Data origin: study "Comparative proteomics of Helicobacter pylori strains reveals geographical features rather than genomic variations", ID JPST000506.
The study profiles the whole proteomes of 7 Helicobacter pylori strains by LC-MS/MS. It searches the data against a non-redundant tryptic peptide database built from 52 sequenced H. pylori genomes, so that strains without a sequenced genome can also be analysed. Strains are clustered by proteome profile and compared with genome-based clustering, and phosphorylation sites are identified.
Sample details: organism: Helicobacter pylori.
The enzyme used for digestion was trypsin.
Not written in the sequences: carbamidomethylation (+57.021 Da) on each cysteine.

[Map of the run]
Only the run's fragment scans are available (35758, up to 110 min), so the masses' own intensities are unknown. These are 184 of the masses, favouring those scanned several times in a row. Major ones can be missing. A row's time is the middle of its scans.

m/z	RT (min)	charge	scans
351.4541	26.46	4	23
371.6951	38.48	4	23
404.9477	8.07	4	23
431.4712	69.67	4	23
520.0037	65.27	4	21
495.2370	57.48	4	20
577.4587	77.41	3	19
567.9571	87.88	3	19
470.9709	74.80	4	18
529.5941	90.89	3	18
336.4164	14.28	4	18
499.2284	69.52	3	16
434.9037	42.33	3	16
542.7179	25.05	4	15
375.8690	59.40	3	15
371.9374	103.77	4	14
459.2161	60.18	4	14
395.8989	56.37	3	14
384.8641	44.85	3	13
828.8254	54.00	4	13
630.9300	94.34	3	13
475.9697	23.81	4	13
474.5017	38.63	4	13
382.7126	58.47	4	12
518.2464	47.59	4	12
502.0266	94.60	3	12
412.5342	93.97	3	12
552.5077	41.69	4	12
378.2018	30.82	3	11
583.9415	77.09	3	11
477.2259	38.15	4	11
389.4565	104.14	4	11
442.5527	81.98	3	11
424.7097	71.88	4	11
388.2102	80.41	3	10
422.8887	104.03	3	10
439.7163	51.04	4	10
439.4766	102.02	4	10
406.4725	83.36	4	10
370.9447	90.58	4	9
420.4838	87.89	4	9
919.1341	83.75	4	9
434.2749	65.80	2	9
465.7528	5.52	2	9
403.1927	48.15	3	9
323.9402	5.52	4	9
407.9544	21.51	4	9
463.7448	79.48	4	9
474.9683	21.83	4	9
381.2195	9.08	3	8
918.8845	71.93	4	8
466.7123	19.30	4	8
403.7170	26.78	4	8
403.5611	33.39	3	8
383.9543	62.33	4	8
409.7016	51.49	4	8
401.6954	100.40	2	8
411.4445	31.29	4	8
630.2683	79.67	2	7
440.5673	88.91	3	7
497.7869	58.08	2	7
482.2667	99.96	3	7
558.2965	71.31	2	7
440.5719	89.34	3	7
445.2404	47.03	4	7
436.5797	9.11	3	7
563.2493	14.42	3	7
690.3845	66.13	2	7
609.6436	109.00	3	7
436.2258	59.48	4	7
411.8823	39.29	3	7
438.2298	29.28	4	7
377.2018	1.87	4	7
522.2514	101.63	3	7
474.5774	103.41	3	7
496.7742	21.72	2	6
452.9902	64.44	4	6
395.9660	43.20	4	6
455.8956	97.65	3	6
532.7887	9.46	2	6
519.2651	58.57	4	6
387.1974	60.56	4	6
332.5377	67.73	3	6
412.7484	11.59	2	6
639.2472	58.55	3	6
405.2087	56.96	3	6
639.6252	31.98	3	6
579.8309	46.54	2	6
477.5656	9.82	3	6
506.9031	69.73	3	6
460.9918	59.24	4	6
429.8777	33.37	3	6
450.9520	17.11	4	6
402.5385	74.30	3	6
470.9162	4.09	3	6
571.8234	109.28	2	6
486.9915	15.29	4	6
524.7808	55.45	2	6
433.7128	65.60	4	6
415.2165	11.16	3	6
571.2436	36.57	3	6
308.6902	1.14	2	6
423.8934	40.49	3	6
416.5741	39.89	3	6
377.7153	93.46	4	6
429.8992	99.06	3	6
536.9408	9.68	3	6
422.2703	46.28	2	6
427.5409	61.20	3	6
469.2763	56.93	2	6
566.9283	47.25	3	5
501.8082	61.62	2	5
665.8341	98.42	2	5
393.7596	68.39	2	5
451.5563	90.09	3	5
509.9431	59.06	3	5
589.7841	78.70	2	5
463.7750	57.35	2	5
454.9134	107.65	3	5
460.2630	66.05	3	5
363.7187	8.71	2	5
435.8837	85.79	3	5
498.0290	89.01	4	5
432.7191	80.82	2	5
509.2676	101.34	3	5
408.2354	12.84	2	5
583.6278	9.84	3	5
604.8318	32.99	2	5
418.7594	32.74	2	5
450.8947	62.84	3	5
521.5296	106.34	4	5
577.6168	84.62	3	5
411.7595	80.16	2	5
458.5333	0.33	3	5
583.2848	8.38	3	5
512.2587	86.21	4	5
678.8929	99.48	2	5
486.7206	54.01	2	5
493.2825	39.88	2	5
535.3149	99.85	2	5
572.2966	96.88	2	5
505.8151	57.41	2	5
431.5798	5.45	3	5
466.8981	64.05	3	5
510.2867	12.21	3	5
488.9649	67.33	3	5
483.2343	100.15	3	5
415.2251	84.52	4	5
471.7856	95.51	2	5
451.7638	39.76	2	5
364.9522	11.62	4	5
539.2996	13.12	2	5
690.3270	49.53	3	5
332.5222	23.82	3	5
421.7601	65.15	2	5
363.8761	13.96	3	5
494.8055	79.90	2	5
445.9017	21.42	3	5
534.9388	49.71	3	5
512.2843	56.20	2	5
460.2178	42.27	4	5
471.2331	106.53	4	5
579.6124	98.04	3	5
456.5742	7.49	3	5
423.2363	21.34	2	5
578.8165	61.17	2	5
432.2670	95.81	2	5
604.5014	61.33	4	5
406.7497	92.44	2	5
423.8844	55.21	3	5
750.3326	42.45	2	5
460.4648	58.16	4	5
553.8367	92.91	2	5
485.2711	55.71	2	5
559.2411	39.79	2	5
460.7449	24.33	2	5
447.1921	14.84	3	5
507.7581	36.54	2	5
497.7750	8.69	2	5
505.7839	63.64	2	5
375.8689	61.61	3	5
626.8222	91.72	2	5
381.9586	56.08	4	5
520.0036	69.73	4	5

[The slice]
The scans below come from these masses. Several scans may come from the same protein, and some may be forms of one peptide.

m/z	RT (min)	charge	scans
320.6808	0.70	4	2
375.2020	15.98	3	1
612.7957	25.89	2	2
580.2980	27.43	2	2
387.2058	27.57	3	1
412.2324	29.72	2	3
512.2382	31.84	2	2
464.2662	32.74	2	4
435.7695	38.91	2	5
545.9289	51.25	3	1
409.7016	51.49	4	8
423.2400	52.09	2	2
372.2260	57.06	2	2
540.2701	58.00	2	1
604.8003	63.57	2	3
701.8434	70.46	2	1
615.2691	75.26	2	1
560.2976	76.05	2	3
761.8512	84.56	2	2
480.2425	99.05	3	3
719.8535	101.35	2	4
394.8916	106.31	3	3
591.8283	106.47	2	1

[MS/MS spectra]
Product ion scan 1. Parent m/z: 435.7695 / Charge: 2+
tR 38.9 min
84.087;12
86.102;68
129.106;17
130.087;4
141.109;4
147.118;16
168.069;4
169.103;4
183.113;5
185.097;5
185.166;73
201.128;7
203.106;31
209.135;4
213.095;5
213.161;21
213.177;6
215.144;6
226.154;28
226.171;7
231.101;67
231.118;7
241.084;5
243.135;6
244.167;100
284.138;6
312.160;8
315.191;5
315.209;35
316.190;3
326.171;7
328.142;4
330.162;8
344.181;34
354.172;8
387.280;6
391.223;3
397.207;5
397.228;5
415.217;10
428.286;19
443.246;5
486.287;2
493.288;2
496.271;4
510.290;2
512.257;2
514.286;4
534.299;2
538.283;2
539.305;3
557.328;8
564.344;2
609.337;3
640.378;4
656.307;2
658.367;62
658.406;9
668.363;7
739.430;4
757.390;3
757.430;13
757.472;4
Peak identities: y_1-NH3 at 130.087, a_2 at 185.166, b_2 at 213.161, y_2-H2O at 226.154, y_2 at 244.167, internal TEI-H2O at 326.171, internal TEI at 344.181, internal TEIA at 415.217, y_4 at 428.286, b_4 at 443.246, y_5 at 557.328, y_6-H2O at 640.378, y_6 at 658.367, y_7-H2O at 739.430
Assignment: LVTEIAPK
Chance of being right: 98%

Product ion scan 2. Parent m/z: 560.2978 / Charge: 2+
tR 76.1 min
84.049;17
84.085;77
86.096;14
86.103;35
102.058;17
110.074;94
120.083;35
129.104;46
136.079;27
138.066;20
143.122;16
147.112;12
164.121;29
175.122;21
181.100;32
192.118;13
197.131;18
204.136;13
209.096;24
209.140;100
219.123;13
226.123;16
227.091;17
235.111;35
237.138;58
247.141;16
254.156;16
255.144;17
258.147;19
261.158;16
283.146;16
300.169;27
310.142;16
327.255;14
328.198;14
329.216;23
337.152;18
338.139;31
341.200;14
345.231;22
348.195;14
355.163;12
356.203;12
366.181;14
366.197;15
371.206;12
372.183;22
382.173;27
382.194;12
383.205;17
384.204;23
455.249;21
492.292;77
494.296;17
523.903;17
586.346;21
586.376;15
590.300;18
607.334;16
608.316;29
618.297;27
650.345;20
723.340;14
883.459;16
Peak identities: immonium L/I at 86.096, immonium H at 110.074, immonium F at 120.083, immonium Y at 136.079, y_1 at 147.112, a_2 at 209.140, b_2-H2O at 219.123, b_2 at 237.138, y_2 at 261.158, a_3 at 356.203, b_6^2 at 366.197, y_3-H2O at 371.206, y_3-NH3 at 372.183, internal FAY at 382.173, b_3 at 384.204, b_4 at 455.249, b_5 at 618.297, y_7 at 883.459
Assignment: HVFAYLQNK
Chance of being right: 99%

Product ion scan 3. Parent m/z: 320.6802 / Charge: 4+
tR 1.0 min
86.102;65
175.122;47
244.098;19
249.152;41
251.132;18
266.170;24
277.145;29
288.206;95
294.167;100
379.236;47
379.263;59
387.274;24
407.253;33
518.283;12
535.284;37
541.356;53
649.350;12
Peak identities: y_1 at 175.122, a_2 at 266.170, b_2-NH3 at 277.145, y_2 at 288.206, b_2 at 294.167, a_3 at 379.263, y_3 at 387.274, b_3 at 407.253, b_4-NH3 at 518.283, b_5 at 649.350
Assignment: RHIQNEDVLR
Chance of being right: 99%

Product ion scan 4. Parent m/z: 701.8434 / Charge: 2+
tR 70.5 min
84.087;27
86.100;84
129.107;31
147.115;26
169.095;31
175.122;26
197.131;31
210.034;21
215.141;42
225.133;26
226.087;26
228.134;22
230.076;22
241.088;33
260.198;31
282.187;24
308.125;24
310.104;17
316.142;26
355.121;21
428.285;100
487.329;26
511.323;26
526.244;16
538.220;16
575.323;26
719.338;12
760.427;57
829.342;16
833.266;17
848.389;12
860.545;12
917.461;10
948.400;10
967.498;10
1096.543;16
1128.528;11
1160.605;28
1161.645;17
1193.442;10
Peak identities: y_1 at 147.115, a_2 at 215.141, y_2 at 260.198, y_4 at 428.285, y_5-CH4SO at 511.323, y_5 at 575.323, y_8 at 917.461
Assignment: IEENNDLM[Oxidation]PAIK
Chance of being right: 90%

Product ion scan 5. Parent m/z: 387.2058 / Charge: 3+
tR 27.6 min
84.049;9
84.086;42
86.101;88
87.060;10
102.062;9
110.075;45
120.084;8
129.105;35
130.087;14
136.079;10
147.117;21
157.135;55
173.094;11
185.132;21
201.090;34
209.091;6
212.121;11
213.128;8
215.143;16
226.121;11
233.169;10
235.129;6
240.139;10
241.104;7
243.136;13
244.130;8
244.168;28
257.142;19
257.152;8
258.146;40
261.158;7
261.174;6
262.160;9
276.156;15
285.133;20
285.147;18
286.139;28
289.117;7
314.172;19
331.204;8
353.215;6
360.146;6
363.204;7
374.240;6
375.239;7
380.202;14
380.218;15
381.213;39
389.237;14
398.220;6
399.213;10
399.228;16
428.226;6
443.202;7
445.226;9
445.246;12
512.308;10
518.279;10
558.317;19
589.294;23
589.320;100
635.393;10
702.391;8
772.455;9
Peak identities: y_1-H2O at 129.105, y_1-NH3 at 130.087, y_2 at 244.168, b_3 at 289.117, y_3-NH3 at 314.172, y_3 at 331.204, b_4 at 360.146, y_4 at 445.246, y_5 at 558.317
Assignment: SSNAEILNSPK
Chance of being right: 90%

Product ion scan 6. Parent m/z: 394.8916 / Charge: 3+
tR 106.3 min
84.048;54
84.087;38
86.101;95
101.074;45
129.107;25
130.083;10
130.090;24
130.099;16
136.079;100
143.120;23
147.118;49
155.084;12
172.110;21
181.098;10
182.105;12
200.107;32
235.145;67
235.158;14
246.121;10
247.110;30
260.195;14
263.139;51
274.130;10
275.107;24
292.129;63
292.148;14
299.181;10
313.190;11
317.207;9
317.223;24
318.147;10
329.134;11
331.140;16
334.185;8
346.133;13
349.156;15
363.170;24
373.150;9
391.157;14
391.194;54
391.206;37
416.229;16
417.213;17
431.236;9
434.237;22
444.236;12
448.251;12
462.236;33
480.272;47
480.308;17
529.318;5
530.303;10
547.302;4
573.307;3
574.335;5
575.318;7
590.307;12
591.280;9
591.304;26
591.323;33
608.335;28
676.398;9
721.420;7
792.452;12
Peak identities: a_2 at 235.145, y_2 at 260.195, b_2 at 263.139, y_3 at 317.223, b_3 at 391.194, a_4 at 434.237, b_4 at 462.236, y_4 at 480.272, b_5 at 575.318, y_5-NH3 at 591.323, y_5 at 608.335, y_6 at 721.420, y_7 at 792.452
Assignment: VYQAIQYGIK
Chance of being right: 99%

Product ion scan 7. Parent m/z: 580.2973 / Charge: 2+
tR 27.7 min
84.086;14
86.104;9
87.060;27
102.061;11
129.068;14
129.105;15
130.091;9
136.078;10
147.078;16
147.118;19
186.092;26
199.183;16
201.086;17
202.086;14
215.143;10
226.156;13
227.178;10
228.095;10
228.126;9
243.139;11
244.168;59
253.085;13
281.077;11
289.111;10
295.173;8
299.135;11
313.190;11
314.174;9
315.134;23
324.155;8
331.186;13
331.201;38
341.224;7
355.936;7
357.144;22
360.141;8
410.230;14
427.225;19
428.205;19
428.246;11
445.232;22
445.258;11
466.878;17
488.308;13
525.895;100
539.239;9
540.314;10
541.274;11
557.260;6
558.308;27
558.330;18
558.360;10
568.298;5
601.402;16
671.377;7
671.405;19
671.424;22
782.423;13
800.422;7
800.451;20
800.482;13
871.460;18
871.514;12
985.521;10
Same neutral mass as scan 5, at another charge and at about the same time. The peaks in common include that scan's b_3, y_2, y_3 and y_5.
Peak identities: a_2 at 147.078, y_2-H2O at 226.156, y_2 at 244.168, b_3 at 289.111, internal NSP at 299.135, y_3-H2O at 313.190, y_3-NH3 at 314.174, y_3 at 331.201, y_4-H2O at 427.225, internal ILNS at 428.246, y_4 at 445.232, y_5-H2O at 540.314, y_5 at 558.330, y_6 at 671.405, y_7 at 800.451, y_9 at 985.521
Assignment: SSNAEILNSPK
Chance of being right: 99%

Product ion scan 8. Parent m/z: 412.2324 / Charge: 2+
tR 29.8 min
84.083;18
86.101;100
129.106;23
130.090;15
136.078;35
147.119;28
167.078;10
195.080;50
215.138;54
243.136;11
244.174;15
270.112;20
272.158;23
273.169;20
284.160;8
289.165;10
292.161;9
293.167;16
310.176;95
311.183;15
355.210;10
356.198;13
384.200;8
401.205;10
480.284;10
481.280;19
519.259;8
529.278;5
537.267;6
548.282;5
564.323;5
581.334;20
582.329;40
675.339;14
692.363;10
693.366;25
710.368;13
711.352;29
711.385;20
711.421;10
Peak identities: immonium Y at 136.078, a_2 at 215.138, b_2 at 243.136, y_2 at 310.176, b_4 at 401.205, y_4 at 480.284, y_5 at 581.334, y_6-H2O at 692.363, y_6 at 710.368
Assignment: IETGIYK
Chance of being right: 99%

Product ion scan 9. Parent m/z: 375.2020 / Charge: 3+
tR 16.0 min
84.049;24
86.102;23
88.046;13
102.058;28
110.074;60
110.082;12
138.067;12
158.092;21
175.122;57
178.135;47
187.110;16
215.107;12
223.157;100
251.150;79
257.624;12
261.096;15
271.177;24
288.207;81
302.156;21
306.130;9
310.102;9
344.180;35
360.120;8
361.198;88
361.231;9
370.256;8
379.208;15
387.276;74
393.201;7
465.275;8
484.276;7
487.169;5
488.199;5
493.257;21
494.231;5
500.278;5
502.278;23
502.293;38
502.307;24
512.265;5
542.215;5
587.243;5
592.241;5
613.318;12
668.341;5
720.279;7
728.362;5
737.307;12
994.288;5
Compared with scan 3, this peptide measures about 156.11 Da lighter. Shared peaks include that scan's y_1, y_2 and y_3. Moved by the same mass: scan 3's b_3 to 251.150 (b_2 here).
Peak identities: immonium H at 110.074, y_1-NH3 at 158.092, y_1 at 175.122, a_2 at 223.157, b_2 at 251.150, y_2-NH3 at 271.177, y_2 at 288.207, b_3-H2O at 361.198, b_3 at 379.208, y_3 at 387.276, b_4 at 493.257, y_4 at 502.293, y_5-H2O at 613.318, y_6-NH3 at 728.362, b_6 at 737.307
Assignment: HIQNEDVLR
Chance of being right: 99%

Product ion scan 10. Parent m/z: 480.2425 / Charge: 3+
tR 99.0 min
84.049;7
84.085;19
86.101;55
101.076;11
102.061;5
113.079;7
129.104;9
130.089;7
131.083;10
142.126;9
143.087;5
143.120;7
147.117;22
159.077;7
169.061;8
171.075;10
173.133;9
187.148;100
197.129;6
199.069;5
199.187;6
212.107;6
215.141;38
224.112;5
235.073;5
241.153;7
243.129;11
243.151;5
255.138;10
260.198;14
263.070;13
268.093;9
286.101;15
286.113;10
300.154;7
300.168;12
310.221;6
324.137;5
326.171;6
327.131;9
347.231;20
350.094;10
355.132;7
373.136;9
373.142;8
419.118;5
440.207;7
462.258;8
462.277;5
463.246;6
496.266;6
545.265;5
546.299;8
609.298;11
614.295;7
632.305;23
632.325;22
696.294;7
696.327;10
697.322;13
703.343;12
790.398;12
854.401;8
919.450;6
Peak identities: y_1-H2O at 129.104, y_1-NH3 at 130.089, y_1 at 147.117, a_2 at 187.148, b_2-H2O at 197.129, b_2 at 215.141, y_2 at 260.198, y_3 at 347.231, y_4 at 462.258, y_5 at 609.298, y_6-CH4SO at 632.325, y_6 at 696.327, y_8-CH4SO at 790.398, y_8 at 854.401
Assignment: TLLEGASASM[Oxidation]DSLK
Chance of being right: 99%

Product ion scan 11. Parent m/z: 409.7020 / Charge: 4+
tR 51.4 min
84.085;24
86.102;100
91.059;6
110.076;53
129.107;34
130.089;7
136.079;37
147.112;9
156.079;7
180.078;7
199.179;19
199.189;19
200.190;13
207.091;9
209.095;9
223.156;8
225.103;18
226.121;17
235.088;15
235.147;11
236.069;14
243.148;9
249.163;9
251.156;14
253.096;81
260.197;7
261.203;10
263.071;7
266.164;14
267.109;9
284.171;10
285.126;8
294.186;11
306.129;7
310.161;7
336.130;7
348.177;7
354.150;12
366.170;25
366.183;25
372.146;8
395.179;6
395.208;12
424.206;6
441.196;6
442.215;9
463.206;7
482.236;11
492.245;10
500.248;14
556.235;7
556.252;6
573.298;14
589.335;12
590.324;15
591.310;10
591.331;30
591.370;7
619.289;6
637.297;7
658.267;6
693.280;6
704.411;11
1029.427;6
Peak identities: y_1-NH3 at 130.089, y_1 at 147.112, y_2 at 284.171, b_3 at 366.183, y_3-H2O at 395.208, y_10^3 at 424.206, y_4-H2O at 482.236, y_4 at 500.248, y_5-H2O at 619.289, y_5 at 637.297
Assignment: IDHLYEDLHSEHK
Chance of being right: 90%

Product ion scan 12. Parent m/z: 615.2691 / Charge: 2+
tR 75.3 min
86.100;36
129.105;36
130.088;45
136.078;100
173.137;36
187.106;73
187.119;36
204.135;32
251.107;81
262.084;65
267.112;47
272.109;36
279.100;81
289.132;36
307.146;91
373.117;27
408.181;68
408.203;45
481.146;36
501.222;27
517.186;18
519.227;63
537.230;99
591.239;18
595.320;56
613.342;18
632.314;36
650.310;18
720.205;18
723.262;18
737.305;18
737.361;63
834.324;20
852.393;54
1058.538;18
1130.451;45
Peak identities: y_1-NH3 at 130.088, immonium Y at 136.078, a_2 at 187.106, internal TC at 262.084, internal DY at 279.100, y_2-H2O at 289.132, y_2 at 307.146, y_4-H2O at 519.227, y_4 at 537.230, y_5-H2O at 632.314, y_5 at 650.310, y_6 at 737.361, y_7 at 852.393, y_9 at 1130.451
Assignment: VDYDSLETCK
Chance of being right: 99%

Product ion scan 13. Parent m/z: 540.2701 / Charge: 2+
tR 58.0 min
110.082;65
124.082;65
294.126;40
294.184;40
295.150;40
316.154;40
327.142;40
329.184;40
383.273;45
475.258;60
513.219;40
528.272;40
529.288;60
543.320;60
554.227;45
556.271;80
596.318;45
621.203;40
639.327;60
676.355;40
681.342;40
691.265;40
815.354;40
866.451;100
Peak identities: none made
Assignment: no reliable match

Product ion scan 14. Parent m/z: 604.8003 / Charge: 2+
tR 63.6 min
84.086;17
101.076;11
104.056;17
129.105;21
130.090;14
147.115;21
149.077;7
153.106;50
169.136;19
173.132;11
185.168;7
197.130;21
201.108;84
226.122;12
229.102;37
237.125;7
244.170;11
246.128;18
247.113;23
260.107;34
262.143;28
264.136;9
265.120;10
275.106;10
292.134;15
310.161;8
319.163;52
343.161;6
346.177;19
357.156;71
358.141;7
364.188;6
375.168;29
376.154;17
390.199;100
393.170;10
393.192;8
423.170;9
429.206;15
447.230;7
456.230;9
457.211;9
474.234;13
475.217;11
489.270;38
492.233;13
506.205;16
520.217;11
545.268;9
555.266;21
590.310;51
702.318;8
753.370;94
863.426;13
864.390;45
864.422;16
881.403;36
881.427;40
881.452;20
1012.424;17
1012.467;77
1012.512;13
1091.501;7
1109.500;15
Peak identities: y_1 at 147.115, a_2 at 169.136, b_2 at 197.130, internal PM-CO at 201.108, internal PM at 229.102, internal YT-CO at 237.125, internal MQ at 260.107, y_2 at 262.143, internal YT at 265.120, b_3-H2O at 310.161, y_3 at 319.163, internal VAGD at 343.161, internal YTV-H2O at 346.177, internal YTV at 364.188, y_4 at 390.199, internal MQY at 423.170, b_4 at 456.230, y_5 at 489.270, y_10^2 at 555.266, y_6 at 590.310, b_6-H2O at 702.318, y_7 at 753.370, y_8-H2O at 863.426, y_8-NH3 at 864.422, y_8 at 881.427, y_9 at 1012.467, y_10-H2O at 1091.501
Assignment: VPMQYTVAGDK
Chance of being right: 99%

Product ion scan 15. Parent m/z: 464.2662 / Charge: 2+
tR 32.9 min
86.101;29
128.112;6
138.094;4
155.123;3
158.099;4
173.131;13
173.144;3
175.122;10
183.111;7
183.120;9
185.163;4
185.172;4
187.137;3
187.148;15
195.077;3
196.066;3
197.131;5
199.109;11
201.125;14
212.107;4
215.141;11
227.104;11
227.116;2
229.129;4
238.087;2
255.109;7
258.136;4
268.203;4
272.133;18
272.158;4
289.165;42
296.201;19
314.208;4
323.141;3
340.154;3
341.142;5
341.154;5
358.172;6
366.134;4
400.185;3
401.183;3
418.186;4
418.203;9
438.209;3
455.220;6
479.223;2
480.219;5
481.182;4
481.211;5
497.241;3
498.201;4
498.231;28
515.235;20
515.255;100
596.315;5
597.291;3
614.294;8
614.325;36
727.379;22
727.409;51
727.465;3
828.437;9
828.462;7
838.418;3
Peak identities: a_2 at 173.131, y_1 at 175.122, b_2-H2O at 183.111, internal VP at 197.131, internal PE-CO at 199.109, b_2 at 201.125, internal TI at 215.141, internal PE at 227.104, y_4^2 at 258.136, y_2-NH3 at 272.133, y_2 at 289.165, b_3-H2O at 296.201, b_3 at 314.208, y_3-NH3 at 401.183, y_3 at 418.203, y_4-H2O at 497.241, y_4-NH3 at 498.231, y_4 at 515.255, y_5-H2O at 596.315, y_5-NH3 at 597.291, y_5 at 614.325, y_6 at 727.409, y_7 at 828.462
Assignment: VTIVPENR
Chance of being right: 99%

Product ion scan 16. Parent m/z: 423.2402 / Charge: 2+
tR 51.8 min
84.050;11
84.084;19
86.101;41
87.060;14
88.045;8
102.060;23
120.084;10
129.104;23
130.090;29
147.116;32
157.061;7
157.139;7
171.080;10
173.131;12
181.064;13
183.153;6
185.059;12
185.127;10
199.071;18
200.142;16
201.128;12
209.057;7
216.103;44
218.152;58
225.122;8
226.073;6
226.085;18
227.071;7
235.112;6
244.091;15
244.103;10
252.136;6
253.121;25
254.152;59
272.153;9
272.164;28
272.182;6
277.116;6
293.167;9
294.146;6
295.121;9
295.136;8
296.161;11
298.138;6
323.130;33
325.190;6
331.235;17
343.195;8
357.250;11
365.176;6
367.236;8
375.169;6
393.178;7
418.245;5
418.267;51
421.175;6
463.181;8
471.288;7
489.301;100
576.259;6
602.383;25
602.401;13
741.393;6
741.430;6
Peak identities: y_1-H2O at 129.104, y_1 at 147.116, y_2 at 218.152, b_2-H2O at 226.085, b_2 at 244.091, y_3 at 331.235, y_4 at 418.267, y_5-H2O at 471.288, y_5 at 489.301, y_6 at 602.383
Assignment: NELASLAK
Chance of being right: 99%

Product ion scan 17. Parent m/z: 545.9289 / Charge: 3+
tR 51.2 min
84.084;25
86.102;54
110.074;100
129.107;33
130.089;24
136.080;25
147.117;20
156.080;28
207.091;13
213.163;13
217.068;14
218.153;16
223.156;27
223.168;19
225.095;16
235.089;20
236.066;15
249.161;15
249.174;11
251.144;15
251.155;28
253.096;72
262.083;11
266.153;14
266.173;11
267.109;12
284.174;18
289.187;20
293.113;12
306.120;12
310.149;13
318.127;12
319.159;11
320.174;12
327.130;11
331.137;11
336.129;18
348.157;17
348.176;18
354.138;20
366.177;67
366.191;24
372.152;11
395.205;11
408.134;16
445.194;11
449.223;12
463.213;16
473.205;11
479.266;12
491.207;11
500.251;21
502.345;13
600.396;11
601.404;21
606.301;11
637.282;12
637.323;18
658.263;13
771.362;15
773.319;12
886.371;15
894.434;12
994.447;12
The same neutral mass as scan 11, in a different charge state and at about the same time. The peaks in common include scan 11's b_3, y_2 and y_4.
Peak identities: immonium H at 110.074, y_1-NH3 at 130.089, y_2 at 284.174, y_5^2 at 319.159, b_3 at 366.177, y_3-H2O at 395.205, b_4 at 479.266, y_4 at 500.251
Assignment: IDHLYEDLHSEHK
Chance of being right: 90%

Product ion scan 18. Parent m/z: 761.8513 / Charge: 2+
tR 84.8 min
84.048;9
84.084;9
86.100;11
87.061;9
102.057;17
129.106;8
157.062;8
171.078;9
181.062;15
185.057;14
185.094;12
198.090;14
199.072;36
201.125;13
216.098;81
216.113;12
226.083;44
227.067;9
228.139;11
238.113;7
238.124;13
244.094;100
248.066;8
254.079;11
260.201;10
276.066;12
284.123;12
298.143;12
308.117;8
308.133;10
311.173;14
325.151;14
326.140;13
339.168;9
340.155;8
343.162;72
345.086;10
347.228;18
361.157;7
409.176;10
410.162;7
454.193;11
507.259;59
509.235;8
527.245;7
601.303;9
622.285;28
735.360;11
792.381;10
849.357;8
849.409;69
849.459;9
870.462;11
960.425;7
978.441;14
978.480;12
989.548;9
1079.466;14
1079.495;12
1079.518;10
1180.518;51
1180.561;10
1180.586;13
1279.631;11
Peak identities: internal VT at 201.125, a_2 at 216.098, b_2-H2O at 226.083, b_2-NH3 at 227.067, b_2 at 244.094, y_2 at 260.201, internal DC at 276.066, b_3-H2O at 325.151, b_3-NH3 at 326.140, b_3 at 343.162, y_3 at 347.228, y_4 at 507.259, b_5-H2O at 527.245, y_5 at 622.285, y_6 at 735.360, y_7 at 792.381, y_8 at 849.409, y_9 at 978.441, y_10 at 1079.495, y_11 at 1180.561, y_12 at 1279.631
Assignment: NEVTTEGGLDCSLK
Chance of being right: 99%

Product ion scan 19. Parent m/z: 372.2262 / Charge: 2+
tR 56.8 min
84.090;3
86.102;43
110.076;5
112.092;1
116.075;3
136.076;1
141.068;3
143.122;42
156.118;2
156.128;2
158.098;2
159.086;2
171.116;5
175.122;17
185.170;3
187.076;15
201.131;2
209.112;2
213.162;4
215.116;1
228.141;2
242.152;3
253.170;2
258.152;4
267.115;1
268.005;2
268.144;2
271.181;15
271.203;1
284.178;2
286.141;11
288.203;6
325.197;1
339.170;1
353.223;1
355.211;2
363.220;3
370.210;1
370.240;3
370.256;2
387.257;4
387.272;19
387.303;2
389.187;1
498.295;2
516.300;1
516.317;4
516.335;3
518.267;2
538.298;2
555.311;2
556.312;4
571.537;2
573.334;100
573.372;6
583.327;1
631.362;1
Peak identities: y_1 at 175.122, internal VI at 213.162, y_2-NH3 at 271.181, internal GEV at 286.141, y_2 at 288.203, b_4-H2O at 339.170, precursor-H2O^2 at 363.220, y_3-NH3 at 370.240, y_3 at 387.272, y_4-H2O at 498.295, y_4 at 516.317, y_5-NH3 at 556.312, y_5 at 573.334
Assignment: GLGEVIR
Chance of being right: 99%

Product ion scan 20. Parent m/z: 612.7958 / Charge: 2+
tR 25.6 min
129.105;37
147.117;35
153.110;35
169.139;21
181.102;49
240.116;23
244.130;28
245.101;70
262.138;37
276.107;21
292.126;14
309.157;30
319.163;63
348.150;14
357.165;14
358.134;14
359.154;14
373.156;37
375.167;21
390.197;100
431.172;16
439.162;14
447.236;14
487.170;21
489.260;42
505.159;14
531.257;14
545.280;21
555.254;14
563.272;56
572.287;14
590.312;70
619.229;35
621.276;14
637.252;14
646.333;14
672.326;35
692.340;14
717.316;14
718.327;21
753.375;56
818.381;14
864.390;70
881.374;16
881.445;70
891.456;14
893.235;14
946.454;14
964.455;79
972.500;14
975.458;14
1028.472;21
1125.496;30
Relative to scan 14, the neutral mass is about 15.99 Da heavier. Shared peaks include that scan's y_2, y_3, y_4, y_5, y_6, y_7 and y_8. Shifted by that mass, divided by the ion's charge: that scan's y_9 to 1028.472, y_10^2 to 563.272.
Peak identities: y_2-H2O at 244.130, y_2 at 262.138, y_3 at 319.163, internal PM[Oxidation]Q at 373.156, y_4 at 390.197, internal M[Oxidation]QY at 439.162, y_5 at 489.260, y_10^2 at 563.272, y_6 at 590.312, b_6-H2O at 718.327, y_7 at 753.375, b_7-NH3 at 818.381, y_8 at 881.445, y_9 at 1028.472
Assignment: VPM[Oxidation]QYTVAGDK
Chance of being right: 99%

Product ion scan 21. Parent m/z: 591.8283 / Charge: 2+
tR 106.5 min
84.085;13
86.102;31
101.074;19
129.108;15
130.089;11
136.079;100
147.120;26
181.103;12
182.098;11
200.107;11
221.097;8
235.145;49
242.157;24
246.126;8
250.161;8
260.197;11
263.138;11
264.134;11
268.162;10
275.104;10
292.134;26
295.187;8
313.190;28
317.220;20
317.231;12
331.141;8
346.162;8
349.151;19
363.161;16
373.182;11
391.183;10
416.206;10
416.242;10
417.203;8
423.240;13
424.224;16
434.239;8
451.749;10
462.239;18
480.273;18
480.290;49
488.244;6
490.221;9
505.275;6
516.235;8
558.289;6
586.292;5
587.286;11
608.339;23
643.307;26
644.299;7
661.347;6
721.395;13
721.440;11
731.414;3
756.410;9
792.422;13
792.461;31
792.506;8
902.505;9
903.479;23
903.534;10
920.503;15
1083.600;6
Same neutral mass as scan 6, at another charge and at about the same time. Recurring here: that scan's b_2, b_4, y_2, y_3, y_5 and y_7.
Peak identities: y_1-NH3 at 130.089, a_2 at 235.145, y_2 at 260.197, b_2 at 263.138, internal QAI at 313.190, y_3 at 317.220, internal QYG at 349.151, b_3-H2O at 373.182, a_4 at 434.239, b_4 at 462.239, y_4 at 480.290, b_5-NH3 at 558.289, y_5 at 608.339, y_7 at 792.461, y_8-NH3 at 903.479, y_8 at 920.503, y_9 at 1083.600
Assignment: VYQAIQYGIK
Chance of being right: 99%

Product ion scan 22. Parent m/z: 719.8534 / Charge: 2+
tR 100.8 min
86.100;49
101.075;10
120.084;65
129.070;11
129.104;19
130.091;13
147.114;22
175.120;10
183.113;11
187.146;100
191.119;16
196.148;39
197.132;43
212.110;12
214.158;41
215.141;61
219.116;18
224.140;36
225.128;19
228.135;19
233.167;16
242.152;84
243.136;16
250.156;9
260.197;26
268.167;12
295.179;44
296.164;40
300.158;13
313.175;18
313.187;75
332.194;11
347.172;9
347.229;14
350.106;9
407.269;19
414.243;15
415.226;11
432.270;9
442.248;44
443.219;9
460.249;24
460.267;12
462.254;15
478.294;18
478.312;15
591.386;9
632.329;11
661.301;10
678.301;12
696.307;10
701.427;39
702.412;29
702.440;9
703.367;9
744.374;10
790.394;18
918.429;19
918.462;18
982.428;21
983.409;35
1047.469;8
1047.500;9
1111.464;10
Same neutral mass as scan 10, in a different charge state, but 2 min later. The peaks in common include that scan's b_2, y_1, y_2, y_3 and y_4.
Peak identities: y_1-H2O at 129.104, y_1 at 147.114, a_2 at 187.146, b_2-H2O at 197.132, b_2 at 215.141, y_2 at 260.197, y_3 at 347.229, y_4 at 462.254, y_6-CH4SO at 632.329, y_6-H2O at 678.301, y_7-CH4SO at 703.367, y_8-CH4SO at 790.394, y_11-CH4SO at 1047.500
Assignment: TLLEGASASM[Oxidation]DSLK
Chance of being right: 90%

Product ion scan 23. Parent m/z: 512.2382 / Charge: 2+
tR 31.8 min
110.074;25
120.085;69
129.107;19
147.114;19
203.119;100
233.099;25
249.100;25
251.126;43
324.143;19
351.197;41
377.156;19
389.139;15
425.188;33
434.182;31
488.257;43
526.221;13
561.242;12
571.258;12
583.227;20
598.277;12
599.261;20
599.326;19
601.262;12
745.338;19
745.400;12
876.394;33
Peak identities: y_1 at 147.114, a_2 at 251.126, y_3 at 351.197, y_4 at 488.257, y_7 at 876.394
Assignment: FMEQHGFK
Chance of being right: 95%

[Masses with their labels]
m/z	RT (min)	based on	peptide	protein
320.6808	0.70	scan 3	RHIQNEDVLR	pdxJ
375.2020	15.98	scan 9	HIQNEDVLR	pdxJ
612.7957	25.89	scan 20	VPM[Oxidation]QYTVAGDK	Polyisoprenoid-binding protein (A0A0L0QDQ7)
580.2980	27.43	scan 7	SSNAEILNSPK	a variant or close relative of rnj
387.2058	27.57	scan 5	SSNAEILNSPK	a variant or close relative of rnj
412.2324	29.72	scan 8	IETGIYK	rplQ
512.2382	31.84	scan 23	FMEQHGFK	HP_0967
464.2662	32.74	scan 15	VTIVPENR	pdxJ
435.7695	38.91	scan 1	LVTEIAPK	rplQ
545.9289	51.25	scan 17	IDHLYEDLHSEHK	gmd
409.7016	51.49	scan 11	IDHLYEDLHSEHK	gmd
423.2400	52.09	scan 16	NELASLAK	Polyisoprenoid-binding protein (A0A0L0QDQ7)
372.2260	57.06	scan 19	GLGEVIR	pdxJ
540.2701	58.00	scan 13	unknown	-
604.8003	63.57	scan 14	VPMQYTVAGDK	Polyisoprenoid-binding protein (A0A0L0QDQ7)
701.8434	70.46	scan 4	IEENNDLM[Oxidation]PAIK	HP_0967
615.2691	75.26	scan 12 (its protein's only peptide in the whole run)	VDYDSLETCK	Thioesterase (A0A2A6YNU9) (rests on one peptide)
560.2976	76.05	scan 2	HVFAYLQNK	rplQ
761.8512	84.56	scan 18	NEVTTEGGLDCSLK	pdxJ
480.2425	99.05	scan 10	TLLEGASASM[Oxidation]DSLK	Polyisoprenoid-binding protein (A0A0L0QDQ7)
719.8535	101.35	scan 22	TLLEGASASM[Oxidation]DSLK	Polyisoprenoid-binding protein (A0A0L0QDQ7)
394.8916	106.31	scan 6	VYQAIQYGIK	rnj
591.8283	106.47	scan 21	VYQAIQYGIK	rnj

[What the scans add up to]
- Scans 1, 2 and 8: 3 peptides of Large ribosomal subunit protein bL17 (rplQ, P56042). These scans cover residues 34-40, 65-73 and 79-86 of its 116 residues.
- Scans 3, 9, 15, 18 and 19: 5 peptides of Pyridoxine 5'-phosphate synthase (pdxJ, A0A6F8EW83). These scans cover residues 49-58 and 91-119 of its 262 residues.
- Scans 4 and 23: 2 peptides of Endoribonuclease VapD homolog (HP_0967, O25620). These scans cover residues 30-37 and 81-92 of its 95 residues.
- Scans 5, 6, 7 and 21: 2 peptides of Ribonuclease J (rnj, P56185) or of its close relatives.
- Scans 10, 14, 16, 20 and 22: 3 peptides of Polyisoprenoid-binding protein (F7218_01010, A0A0L0QDQ7). These scans cover residues 60-73, 127-137 and 153-160 of its 184 residues.